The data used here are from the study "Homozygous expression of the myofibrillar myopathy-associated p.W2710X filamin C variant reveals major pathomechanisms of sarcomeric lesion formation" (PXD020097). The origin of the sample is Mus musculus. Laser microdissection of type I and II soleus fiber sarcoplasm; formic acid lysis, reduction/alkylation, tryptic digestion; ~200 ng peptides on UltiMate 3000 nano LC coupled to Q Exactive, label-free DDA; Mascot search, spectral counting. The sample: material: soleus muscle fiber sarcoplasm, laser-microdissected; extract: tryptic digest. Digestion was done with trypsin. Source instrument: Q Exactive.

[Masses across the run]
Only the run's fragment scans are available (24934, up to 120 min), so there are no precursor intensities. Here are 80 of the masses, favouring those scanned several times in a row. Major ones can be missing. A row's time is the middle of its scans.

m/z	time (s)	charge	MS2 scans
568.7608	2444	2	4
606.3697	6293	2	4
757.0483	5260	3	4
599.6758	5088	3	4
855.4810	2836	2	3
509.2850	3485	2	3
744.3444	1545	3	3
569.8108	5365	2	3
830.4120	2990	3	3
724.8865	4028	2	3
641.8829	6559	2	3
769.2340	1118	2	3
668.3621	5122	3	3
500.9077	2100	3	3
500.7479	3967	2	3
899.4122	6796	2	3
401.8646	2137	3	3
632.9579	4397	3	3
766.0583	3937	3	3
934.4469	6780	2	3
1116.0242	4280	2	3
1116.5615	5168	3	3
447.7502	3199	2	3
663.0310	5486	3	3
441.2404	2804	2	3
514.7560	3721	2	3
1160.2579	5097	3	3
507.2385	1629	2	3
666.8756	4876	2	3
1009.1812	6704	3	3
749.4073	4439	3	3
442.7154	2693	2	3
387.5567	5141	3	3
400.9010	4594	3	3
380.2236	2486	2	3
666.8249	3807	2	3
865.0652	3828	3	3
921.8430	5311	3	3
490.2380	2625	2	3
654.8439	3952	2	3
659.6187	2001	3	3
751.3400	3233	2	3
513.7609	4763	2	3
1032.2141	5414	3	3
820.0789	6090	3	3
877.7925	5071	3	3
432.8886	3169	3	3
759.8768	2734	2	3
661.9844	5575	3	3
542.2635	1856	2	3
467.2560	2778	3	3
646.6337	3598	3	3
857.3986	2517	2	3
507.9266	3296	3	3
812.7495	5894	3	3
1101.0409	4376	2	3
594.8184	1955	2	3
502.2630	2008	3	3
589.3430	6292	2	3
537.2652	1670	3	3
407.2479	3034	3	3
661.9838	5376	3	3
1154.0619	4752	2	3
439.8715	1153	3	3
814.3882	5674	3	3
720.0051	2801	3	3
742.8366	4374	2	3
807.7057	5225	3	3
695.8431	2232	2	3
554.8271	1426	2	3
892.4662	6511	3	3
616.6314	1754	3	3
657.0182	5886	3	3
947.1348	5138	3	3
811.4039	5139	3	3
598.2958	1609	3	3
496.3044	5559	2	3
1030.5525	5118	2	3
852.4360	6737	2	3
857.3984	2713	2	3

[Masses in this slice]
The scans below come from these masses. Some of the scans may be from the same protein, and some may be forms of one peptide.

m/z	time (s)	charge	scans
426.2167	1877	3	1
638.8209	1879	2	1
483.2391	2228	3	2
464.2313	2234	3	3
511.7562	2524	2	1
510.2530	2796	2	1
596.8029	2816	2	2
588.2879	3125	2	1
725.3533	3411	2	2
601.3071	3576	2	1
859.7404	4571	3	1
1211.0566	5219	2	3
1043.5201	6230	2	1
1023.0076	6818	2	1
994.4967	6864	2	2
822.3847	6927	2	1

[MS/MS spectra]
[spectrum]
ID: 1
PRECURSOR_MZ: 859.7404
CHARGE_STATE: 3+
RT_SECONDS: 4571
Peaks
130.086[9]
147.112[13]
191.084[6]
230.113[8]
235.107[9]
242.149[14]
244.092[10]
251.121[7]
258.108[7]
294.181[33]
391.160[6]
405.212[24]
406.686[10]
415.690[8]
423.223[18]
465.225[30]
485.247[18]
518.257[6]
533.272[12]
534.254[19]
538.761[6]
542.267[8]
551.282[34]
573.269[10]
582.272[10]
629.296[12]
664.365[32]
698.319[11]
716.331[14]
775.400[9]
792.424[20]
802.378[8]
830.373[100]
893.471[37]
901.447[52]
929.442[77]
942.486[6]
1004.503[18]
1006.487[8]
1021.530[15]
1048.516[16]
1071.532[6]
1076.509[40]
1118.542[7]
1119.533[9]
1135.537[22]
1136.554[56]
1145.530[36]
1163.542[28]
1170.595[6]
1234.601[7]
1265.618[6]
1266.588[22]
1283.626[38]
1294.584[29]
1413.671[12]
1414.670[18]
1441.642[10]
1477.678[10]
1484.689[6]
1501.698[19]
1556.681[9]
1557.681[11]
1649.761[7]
Best match: RAGAEGSSNVFSMFDQTQIQEFK [99%]
From: Myosin regulatory light chain 11 (Myl11, P97457)
Annotation:
* 130.086 = y1-NH3
* 147.112 = y1
* 230.113 = int. QT
* 235.107 = int. FS
* 242.149 = int. QI
* 244.092 = int. DQ
* 258.108 = int. QE
* 294.181 = y2
* 391.160 = int. FDQ
* 405.212 = y3-H2O
* 406.686 = b9-H2O++
* 415.690 = b9++
* 423.223 = y3
* 465.225 = b10++
* 485.247 = b5
* 518.257 = int. IQEF
* 533.272 = y4-H2O
* 534.254 = y4-NH3
* 538.761 = b11++
* 542.267 = b6
* 551.282 = y4
* 573.269 = b12-H2O++
* 582.272 = b12++
* 629.296 = b7
* 664.365 = y5
* 698.319 = b8-H2O
* 716.331 = b8
* 775.400 = y6-NH3
* 792.424 = y6
* 802.378 = a9
* 830.373 = b9
* 893.471 = y7
* 901.447 = a10
* 929.442 = b10
* 1004.503 = y8-NH3
* 1021.530 = y8
* 1048.516 = a11
* 1076.509 = b11
* 1118.542 = y9-H2O
* 1119.533 = y9-NH3
* 1136.554 = y9
* 1145.530 = b12-H2O
* 1163.542 = b12
* 1265.618 = y10-H2O
* 1266.588 = y10-NH3
* 1283.626 = y10
* 1294.584 = b13
* 1414.670 = y11
* 1441.642 = b14
* 1501.698 = y12
* 1556.681 = b15
* 1557.681 = b15 iso1

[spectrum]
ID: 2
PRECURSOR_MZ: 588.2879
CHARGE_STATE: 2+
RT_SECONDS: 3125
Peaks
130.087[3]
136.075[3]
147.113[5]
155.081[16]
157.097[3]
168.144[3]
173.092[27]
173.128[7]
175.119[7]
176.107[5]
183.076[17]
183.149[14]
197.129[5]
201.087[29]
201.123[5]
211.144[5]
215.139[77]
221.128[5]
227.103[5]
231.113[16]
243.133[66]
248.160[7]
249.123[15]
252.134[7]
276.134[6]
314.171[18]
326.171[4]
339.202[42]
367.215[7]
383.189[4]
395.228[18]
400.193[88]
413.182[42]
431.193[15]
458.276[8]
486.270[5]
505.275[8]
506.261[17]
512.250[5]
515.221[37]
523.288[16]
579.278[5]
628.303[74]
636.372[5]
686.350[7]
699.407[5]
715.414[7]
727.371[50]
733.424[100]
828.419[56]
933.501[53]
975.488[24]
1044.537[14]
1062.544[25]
Best match: EAFTVIDQN[-17.0265]R [50%]; else EAFTVIDQ[-17.0265]NR [25%]
The site of the modification is ambiguous.
From: Myosin regulatory light chain 11 (Myl11, P97457), if the peptide is right
Annotation, taking the likeliest candidate:
* 173.092 = a2
* 175.119 = y1
* 183.076 = b2-H2O
* 201.087 = b2
* 400.193 = y3
* 431.193 = b4-H2O
* 515.221 = y4
* 579.278 = parent-H2O++
* 628.303 = y5
* 727.371 = y6
* 828.419 = y7
* 975.488 = y8

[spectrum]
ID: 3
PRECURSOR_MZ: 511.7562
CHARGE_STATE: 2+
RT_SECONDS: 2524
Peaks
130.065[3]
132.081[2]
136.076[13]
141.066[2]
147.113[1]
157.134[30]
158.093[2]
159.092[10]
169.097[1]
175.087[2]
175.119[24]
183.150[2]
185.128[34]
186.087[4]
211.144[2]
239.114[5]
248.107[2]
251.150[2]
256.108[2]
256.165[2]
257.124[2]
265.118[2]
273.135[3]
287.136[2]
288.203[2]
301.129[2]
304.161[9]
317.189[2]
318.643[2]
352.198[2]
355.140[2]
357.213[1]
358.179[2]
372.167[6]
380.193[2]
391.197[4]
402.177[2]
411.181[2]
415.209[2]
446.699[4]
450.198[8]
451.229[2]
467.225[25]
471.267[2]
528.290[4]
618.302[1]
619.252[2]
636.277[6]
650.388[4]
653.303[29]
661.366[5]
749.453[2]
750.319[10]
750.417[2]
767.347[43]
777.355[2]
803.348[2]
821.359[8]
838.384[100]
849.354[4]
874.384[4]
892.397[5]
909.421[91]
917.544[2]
Best match: IAANWYER [99%]
From: NADH dehydrogenase [ubiquinone] iron-sulfur protein 3, mitochondrial (Ndufs3, Q9DCT2)
Annotation:
* 136.076 = imm Y
* 157.134 = a2
* 158.093 = y1-NH3
* 159.092 = imm W
* 175.119 = y1
* 185.128 = b2
* 186.087 = int. AN
* 256.165 = b3
* 257.124 = int. AAN
* 273.135 = int. NW-CO
* 287.136 = y2-NH3
* 301.129 = int. NW
* 304.161 = y2
* 318.643 = y4-NH3++
* 352.198 = b4-H2O
* 372.167 = int. ANW
* 411.181 = y6-NH3++
* 446.699 = y7-NH3++
* 450.198 = y3-NH3
* 467.225 = y3
* 636.277 = y4-NH3
* 653.303 = y4
* 750.319 = y5-NH3
* 767.347 = y5
* 821.359 = y6-NH3
* 838.384 = y6
* 892.397 = y7-NH3
* 909.421 = y7

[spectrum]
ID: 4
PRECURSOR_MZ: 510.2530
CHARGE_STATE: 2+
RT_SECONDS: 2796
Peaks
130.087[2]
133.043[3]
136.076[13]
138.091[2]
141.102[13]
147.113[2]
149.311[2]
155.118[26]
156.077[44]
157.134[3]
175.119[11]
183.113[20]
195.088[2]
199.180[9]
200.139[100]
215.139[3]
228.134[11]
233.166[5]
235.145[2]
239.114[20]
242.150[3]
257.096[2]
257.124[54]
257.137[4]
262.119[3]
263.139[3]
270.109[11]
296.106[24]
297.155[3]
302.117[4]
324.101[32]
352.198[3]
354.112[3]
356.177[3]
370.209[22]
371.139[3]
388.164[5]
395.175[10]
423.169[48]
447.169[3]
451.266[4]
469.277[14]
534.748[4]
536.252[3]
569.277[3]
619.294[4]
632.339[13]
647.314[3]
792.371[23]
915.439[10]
Best match: NIC[+57.0215]YVITH [75%]; else NLC[+57.0215]YVITH [25%]
The sequence fits with Ile and with Leu.
From: Myosin regulatory light chain 11 (Myl11, P97457) (or a close relative)
Annotation, taking the likeliest candidate:
* 133.043 = imm C(cam)
* 136.076 = imm Y
* 156.077 = y1
* 200.139 = a2
* 215.139 = int. IT
* 228.134 = b2
* 235.145 = y4++
* 239.114 = y2-H2O
* 257.124 = y2
* 263.139 = int. YV
* 296.106 = int. C[+57.0215]Y-CO
* 324.101 = int. C[+57.0215]Y
* 352.198 = y3-H2O
* 370.209 = y3
* 371.139 = b3-NH3
* 388.164 = b3
* 423.169 = int. C[+57.0215]YV
* 451.266 = y4-H2O
* 469.277 = y4
* 536.252 = int. IC[+57.0215]YV
* 632.339 = y5
* 792.371 = y6

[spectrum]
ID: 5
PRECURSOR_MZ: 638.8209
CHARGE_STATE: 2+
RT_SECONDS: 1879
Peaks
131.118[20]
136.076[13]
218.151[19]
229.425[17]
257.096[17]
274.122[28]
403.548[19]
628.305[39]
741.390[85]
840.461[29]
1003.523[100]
Best match: IC[+57.0215]YVITHGDAK [99%]
From: Myosin regulatory light chain 11 (Myl11, P97457)
Annotation:
* 136.076 = imm Y
* 218.151 = y2
* 274.122 = b2
* 628.305 = y6
* 741.390 = y7
* 840.461 = y8
* 1003.523 = y9

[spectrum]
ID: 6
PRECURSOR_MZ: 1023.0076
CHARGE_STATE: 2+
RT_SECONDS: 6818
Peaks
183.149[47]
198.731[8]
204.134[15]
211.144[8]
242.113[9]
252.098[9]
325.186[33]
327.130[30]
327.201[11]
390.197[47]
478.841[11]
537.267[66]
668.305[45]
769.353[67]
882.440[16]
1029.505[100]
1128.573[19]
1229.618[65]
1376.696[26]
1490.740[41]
Best match: EASGPINFTVFLTMFGEK[+57.0215] [50%]; else EASGPINFTVFLTMFGE[+57.0215]K [20%]
The site of the modification is ambiguous.
From: Myosin regulatory light chain 11 (Myl11, P97457), if the peptide is right
Annotation, taking the likeliest candidate:
* 183.149 = int. PI-CO
* 204.134 = y1
* 211.144 = int. PI
* 242.113 = int. SGP
* 325.186 = int. PIN
* 327.130 = b4-H2O
* 390.197 = y3
* 537.267 = y4
* 668.305 = y5
* 769.353 = y6
* 882.440 = y7
* 1029.505 = y8
* 1128.573 = y9
* 1229.618 = y10
* 1376.696 = y11
* 1490.740 = y12

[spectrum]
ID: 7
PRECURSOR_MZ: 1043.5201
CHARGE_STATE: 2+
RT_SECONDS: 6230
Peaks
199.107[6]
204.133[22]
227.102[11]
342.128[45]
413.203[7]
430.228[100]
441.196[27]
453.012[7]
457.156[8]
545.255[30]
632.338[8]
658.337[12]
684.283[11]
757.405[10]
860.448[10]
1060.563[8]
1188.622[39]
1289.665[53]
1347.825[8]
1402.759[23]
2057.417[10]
Best match: GADPEDVITGAFK[+27.9949]VLDPEGK [40%]
From: Myosin regulatory light chain 11 (Myl11, P97457), if the peptide is right
Annotation:
* 199.107 = int. PE-CO
* 204.133 = y2
* 227.102 = int. PE
* 342.128 = int. DPE
* 413.203 = y4-NH3
* 430.228 = y4
* 441.196 = int. PEDV
* 457.156 = int. DPED
* 545.255 = y5
* 658.337 = y6
* 684.283 = b7
* 757.405 = y7
* 1060.563 = y9
* 1188.622 = y11
* 1289.665 = y12
* 1402.759 = y13

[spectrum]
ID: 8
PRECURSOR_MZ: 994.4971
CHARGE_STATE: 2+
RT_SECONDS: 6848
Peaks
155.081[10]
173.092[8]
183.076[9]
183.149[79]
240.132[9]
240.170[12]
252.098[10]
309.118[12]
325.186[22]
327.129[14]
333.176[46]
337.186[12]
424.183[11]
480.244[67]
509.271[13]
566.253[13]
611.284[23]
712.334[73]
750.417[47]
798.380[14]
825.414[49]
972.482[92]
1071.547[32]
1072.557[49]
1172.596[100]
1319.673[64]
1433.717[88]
Best match: EASGPINFTVFLTMFGEK [99%]
From: Myosin regulatory light chain 11 (Myl11, P97457)
Annotation:
* 155.081 = int. GP
* 173.092 = a2
* 183.076 = b2-H2O
* 325.186 = int. PIN
* 327.129 = b4-H2O
* 333.176 = y3
* 424.183 = b5-H2O
* 480.244 = y4
* 611.284 = y5
* 712.334 = y6
* 798.380 = b8-H2O
* 825.414 = y7
* 972.482 = y8
* 1071.547 = y9
* 1172.596 = y10
* 1319.673 = y11
* 1433.717 = y12

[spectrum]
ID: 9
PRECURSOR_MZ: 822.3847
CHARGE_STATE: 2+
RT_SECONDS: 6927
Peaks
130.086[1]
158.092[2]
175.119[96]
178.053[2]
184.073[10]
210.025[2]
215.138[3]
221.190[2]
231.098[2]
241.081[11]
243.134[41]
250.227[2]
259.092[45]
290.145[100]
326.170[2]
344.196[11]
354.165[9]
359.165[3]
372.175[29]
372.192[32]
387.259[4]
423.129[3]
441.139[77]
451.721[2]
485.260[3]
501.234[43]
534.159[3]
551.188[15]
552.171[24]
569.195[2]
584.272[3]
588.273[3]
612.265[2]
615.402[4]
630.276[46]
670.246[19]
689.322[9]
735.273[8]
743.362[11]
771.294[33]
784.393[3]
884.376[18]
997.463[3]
Best match: QFLEELLTTQC[+47.9847]DR [90%]
From: Myosin regulatory light chain 11 (Myl11, P97457)
Annotation:
* 158.092 = y1-NH3
* 175.119 = y1
* 215.138 = int. LT
* 231.098 = int. EE-CO
* 241.081 = int. EE-H2O
* 243.134 = int. LE
* 259.092 = int. EE
* 290.145 = y2
* 354.165 = int. LEE-H2O
* 372.175 = int. LEE
* 372.192 = b3-NH3
* 423.129 = y3-H2O
* 441.139 = y3
* 485.260 = int. LEEL
* 501.234 = b4-NH3
* 551.188 = y4-H2O
* 552.171 = y4-NH3
* 569.195 = y4
* 630.276 = b5-NH3
* 670.246 = y5
* 743.362 = b6-NH3
* 771.294 = y6
* 884.376 = y7
* 997.463 = y8

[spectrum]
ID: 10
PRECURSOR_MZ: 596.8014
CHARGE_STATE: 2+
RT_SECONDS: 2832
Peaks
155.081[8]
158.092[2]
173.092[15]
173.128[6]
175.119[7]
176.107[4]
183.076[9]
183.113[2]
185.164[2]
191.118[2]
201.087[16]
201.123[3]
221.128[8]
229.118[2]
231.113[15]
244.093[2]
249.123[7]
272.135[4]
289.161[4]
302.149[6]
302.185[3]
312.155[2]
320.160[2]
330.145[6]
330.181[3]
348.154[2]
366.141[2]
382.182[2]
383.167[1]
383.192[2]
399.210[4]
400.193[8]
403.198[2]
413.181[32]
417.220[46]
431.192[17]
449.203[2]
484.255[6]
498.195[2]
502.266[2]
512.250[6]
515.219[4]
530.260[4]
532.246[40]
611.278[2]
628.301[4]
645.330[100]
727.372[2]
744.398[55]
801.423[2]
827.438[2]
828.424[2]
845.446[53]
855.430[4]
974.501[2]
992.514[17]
Best match: EAFTVIDQNR [99%]
From: Myosin regulatory light chain 11 (Myl11, P97457)
Annotation:
* 158.092 = y1-NH3
* 173.092 = a2
* 173.128 = int. TV-CO
* 175.119 = y1
* 183.076 = b2-H2O
* 183.113 = int. TV-H2O
* 201.087 = b2
* 201.123 = int. TV
* 221.128 = int. FT-CO
* 229.118 = int. ID
* 231.113 = int. FT-H2O
* 244.093 = int. DQ
* 249.123 = int. FT
* 272.135 = y2-NH3
* 289.161 = y2
* 320.160 = a3
* 330.145 = b3-H2O
* 348.154 = b3
* 399.210 = y3-H2O
* 400.193 = y3-NH3
* 417.220 = y3
* 431.192 = b4-H2O
* 449.203 = b4
* 515.219 = y4-NH3
* 530.260 = b5-H2O
* 532.246 = y4
* 628.301 = y5-NH3
* 645.330 = y5
* 727.372 = y6-NH3
* 744.398 = y6
* 827.438 = y7-H2O
* 828.424 = y7-NH3
* 845.446 = y7
* 974.501 = y8-H2O
* 992.514 = y8

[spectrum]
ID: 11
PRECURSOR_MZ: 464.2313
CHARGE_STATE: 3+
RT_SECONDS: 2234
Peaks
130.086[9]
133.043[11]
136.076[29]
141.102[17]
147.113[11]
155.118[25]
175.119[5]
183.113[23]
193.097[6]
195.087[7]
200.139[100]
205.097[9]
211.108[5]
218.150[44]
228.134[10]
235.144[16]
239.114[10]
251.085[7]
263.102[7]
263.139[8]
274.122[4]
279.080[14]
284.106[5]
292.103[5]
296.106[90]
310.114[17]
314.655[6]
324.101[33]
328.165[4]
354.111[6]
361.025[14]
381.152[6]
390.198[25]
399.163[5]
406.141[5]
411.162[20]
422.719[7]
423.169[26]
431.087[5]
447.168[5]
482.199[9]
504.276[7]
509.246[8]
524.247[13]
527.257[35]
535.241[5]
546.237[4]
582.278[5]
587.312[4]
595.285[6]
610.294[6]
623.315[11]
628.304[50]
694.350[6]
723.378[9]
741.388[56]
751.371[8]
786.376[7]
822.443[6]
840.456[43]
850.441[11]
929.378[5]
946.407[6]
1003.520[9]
Relative to scan 5, this peptide measures about 114.04 Da heavier. Recurring here: scan 5's y2, y6, y7, y8 and y9.
Best match: NIC[+57.0215]YVITHGDAK [99%]
From: Myosin regulatory light chain 11 (Myl11, P97457)
Annotation:
* 130.086 = y1-NH3
* 133.043 = imm C(cam)
* 136.076 = imm Y
* 147.113 = y1
* 195.087 = int. HG
* 200.139 = a2
* 211.108 = b2-NH3
* 218.150 = y2
* 228.134 = b2
* 235.144 = int. YV-CO
* 239.114 = int. TH
* 263.139 = int. YV
* 274.122 = int. IC[+57.0215]
* 296.106 = int. C[+57.0215]Y-CO
* 310.114 = int. HGD
* 314.655 = y6++
* 324.101 = int. C[+57.0215]Y
* 381.152 = int. HGDA
* 390.198 = y4
* 411.162 = int. THGD
* 423.169 = int. C[+57.0215]YV
* 509.246 = y5-H2O
* 527.257 = y5
* 582.278 = y10++
* 610.294 = y6-H2O
* 628.304 = y6
* 723.378 = y7-H2O
* 741.388 = y7
* 822.443 = y8-H2O
* 840.456 = y8
* 1003.520 = y9

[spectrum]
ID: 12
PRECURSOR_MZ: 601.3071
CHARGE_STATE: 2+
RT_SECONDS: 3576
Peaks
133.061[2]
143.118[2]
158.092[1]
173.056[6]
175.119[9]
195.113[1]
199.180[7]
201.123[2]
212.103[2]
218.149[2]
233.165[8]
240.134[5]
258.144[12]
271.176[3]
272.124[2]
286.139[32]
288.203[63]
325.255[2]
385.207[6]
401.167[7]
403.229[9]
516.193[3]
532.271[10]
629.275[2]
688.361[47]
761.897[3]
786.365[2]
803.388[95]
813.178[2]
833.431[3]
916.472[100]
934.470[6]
Best match: DGIIDK[+27.9949]EDLR [90%]
From: Myosin regulatory light chain 11 (Myl11, P97457)
Annotation:
* 158.092 = y1-NH3
* 173.056 = b2
* 175.119 = y1
* 258.144 = a3
* 271.176 = y2-NH3
* 272.124 = int. DK[+27.9949]
* 286.139 = b3
* 288.203 = y2
* 385.207 = int. IDK[+27.9949]
* 401.167 = int. DK[+27.9949]E
* 403.229 = y3
* 516.193 = int. DK[+27.9949]ED
* 532.271 = y4
* 688.361 = y5
* 786.365 = y6-NH3
* 803.388 = y6
* 916.472 = y7

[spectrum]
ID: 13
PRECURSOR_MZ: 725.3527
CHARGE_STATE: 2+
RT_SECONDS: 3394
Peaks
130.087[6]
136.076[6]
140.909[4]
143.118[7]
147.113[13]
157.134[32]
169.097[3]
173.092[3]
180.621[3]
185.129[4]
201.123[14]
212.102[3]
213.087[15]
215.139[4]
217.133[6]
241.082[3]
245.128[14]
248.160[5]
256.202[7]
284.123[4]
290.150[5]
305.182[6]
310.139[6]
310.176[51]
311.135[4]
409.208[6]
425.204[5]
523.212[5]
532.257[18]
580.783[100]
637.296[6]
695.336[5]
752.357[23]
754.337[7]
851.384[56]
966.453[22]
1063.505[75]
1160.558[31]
Best match: AAFPPDVGGNVDYK [99%]
From: Myosin regulatory light chain 11 (Myl11, P97457)
Annotation:
* 130.087 = y1-NH3
* 136.076 = imm Y
* 147.113 = y1
* 213.087 = int. PD
* 217.133 = int. FP-CO
* 245.128 = int. FP
* 290.150 = b3
* 310.139 = int. PPD
* 310.176 = y2
* 409.208 = int. PPDV
* 425.204 = y3
* 532.257 = y10++
* 580.783 = y11++
* 695.336 = y6
* 752.357 = y7
* 966.453 = y9
* 1063.505 = y10
* 1160.558 = y11

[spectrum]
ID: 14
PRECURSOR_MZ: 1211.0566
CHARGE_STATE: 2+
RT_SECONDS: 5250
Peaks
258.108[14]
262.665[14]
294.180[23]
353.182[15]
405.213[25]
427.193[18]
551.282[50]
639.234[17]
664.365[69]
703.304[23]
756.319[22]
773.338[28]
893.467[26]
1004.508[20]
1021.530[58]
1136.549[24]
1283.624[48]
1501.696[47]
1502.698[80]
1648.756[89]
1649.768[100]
Compared with scan 1, this peptide measures about 156.10 Da lighter. Recurring here: scan 1's y2, y4, y5, y7, y8, y9, y10 and y12. Shifted by that mass: that scan's b10 to 773.338 (b9 here).
Best match: AGAEGSSNVFSMFDQTQIQEFK [90%]
From: Myosin regulatory light chain 11 (Myl11, P97457)
Annotation:
* 258.108 = int. QE
* 294.180 = y2
* 405.213 = y3-H2O
* 551.282 = y4
* 664.365 = y5
* 756.319 = b9-NH3
* 773.338 = b9
* 893.467 = y7
* 1004.508 = y8-NH3
* 1021.530 = y8
* 1136.549 = y9
* 1283.624 = y10
* 1501.696 = y12
* 1502.698 = y12 iso1
* 1648.756 = y13
* 1649.768 = y13 iso1

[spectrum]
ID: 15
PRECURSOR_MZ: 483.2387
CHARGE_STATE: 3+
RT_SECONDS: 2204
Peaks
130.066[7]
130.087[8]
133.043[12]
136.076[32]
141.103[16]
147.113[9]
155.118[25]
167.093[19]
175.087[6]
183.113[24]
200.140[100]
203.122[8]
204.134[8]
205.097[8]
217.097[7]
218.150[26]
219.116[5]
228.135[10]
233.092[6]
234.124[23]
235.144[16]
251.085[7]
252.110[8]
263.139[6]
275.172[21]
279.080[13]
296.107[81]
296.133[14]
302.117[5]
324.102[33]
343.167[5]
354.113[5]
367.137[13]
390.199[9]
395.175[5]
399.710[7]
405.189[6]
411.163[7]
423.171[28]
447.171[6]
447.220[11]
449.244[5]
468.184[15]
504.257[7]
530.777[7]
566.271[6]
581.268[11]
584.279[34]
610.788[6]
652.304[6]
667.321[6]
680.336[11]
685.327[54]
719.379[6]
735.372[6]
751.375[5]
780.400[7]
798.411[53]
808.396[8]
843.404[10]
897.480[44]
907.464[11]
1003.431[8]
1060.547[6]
Best match: NIC[+57.0215]YVITHGD[+57.0215]AK [40%]; else NIC[+57.0215]YVITH[+57.0215]GDAK [30%]
The site of the modification is ambiguous.
From: Myosin regulatory light chain 11 (Myl11, P97457), if the peptide is right
Annotation, taking the likeliest candidate:
* 130.087 = y1-NH3
* 133.043 = imm C(cam)
* 136.076 = imm Y
* 147.113 = y1
* 200.140 = a2
* 218.150 = y2
* 228.135 = b2
* 235.144 = int. YV-CO
* 263.139 = int. YV
* 296.107 = int. C[+57.0215]Y-CO
* 296.133 = int. THG
* 324.102 = int. C[+57.0215]Y
* 343.167 = y6++
* 367.137 = int. HGD[+57.0215]
* 390.199 = y3
* 399.710 = y7++
* 423.171 = int. C[+57.0215]YV
* 447.220 = y4
* 449.244 = y8++
* 468.184 = int. THGD[+57.0215]
* 530.777 = y9++
* 566.271 = y5-H2O
* 584.279 = y5
* 610.788 = y10++
* 685.327 = y6
* 780.400 = y7-H2O
* 798.411 = y7
* 897.480 = y8
* 1060.547 = y9

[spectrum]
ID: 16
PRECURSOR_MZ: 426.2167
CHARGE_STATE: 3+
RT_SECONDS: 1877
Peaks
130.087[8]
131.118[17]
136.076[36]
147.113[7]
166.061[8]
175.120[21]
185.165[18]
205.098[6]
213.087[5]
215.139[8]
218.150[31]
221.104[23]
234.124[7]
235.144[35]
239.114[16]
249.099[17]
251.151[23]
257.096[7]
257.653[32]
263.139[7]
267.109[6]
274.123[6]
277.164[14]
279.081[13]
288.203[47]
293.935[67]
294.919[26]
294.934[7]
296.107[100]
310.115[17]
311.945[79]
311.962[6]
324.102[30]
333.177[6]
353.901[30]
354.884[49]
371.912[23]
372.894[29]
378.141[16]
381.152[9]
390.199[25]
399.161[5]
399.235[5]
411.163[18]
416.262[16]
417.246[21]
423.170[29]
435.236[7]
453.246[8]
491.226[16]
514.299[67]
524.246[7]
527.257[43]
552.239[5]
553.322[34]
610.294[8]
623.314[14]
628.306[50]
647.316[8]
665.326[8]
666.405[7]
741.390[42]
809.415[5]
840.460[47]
The same neutral mass as scan 5, in a different charge state and at about the same time. Shared peaks include that scan's b2, y2, y6, y7 and y8.
Best match: IC[+57.0215]YVITHGDAK [99%]
From: Myosin regulatory light chain 11 (Myl11, P97457)
Annotation:
* 130.087 = y1-NH3
* 136.076 = imm Y
* 147.113 = y1
* 218.150 = y2
* 274.123 = b2
* 310.115 = int. HGD
* 333.177 = y3
* 381.152 = int. HGDA
* 390.199 = y4
* 411.163 = int. THGD
* 423.170 = int. C[+57.0215]YV
* 527.257 = y5
* 610.294 = y6-H2O
* 628.306 = y6
* 741.390 = y7
* 840.460 = y8

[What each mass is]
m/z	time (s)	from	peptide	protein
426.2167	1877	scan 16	IC[+57.0215]YVITHGDAK	Myl11
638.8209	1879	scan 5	IC[+57.0215]YVITHGDAK	Myl11
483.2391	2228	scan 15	NIC[+57.0215]YVITHGD[+57.0215]AK (only a guess)	Myl11, if the peptide is right
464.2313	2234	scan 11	NIC[+57.0215]YVITHGDAK	Myl11
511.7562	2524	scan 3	IAANWYER	Ndufs3
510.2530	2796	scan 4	NIC[+57.0215]YVITH (I or L uncertain)	Myl11 (or a close relative)
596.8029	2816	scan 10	EAFTVIDQNR	Myl11
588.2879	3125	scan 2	EAFTVIDQN[-17.0265]R (uncertain)	Myl11, if the peptide is right
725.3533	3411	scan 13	AAFPPDVGGNVDYK	Myl11
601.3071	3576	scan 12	DGIIDK[+27.9949]EDLR	Myl11
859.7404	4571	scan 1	RAGAEGSSNVFSMFDQTQIQEFK	Myl11
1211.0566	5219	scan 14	AGAEGSSNVFSMFDQTQIQEFK	Myl11
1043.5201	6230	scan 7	GADPEDVITGAFK[+27.9949]VLDPEGK (only a guess)	Myl11, if the peptide is right
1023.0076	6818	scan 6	EASGPINFTVFLTMFGEK[+57.0215] (uncertain)	Myl11, if the peptide is right
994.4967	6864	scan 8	EASGPINFTVFLTMFGEK	Myl11
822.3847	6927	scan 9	QFLEELLTTQC[+47.9847]DR	Myl11

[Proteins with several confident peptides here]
- Scans 1, 4, 5, 8, 9, 10, 11, 12, 13, 14 and 16: 10 peptides of Myosin regulatory light chain 11 (Myl11, P97457). These scans cover residues 9-51, 73-90, 118-130 and 141-166 of its 169 residues. 1 of the peptides could also come from a close relative. Scans 2, 6, 7 and 15 may belong here too.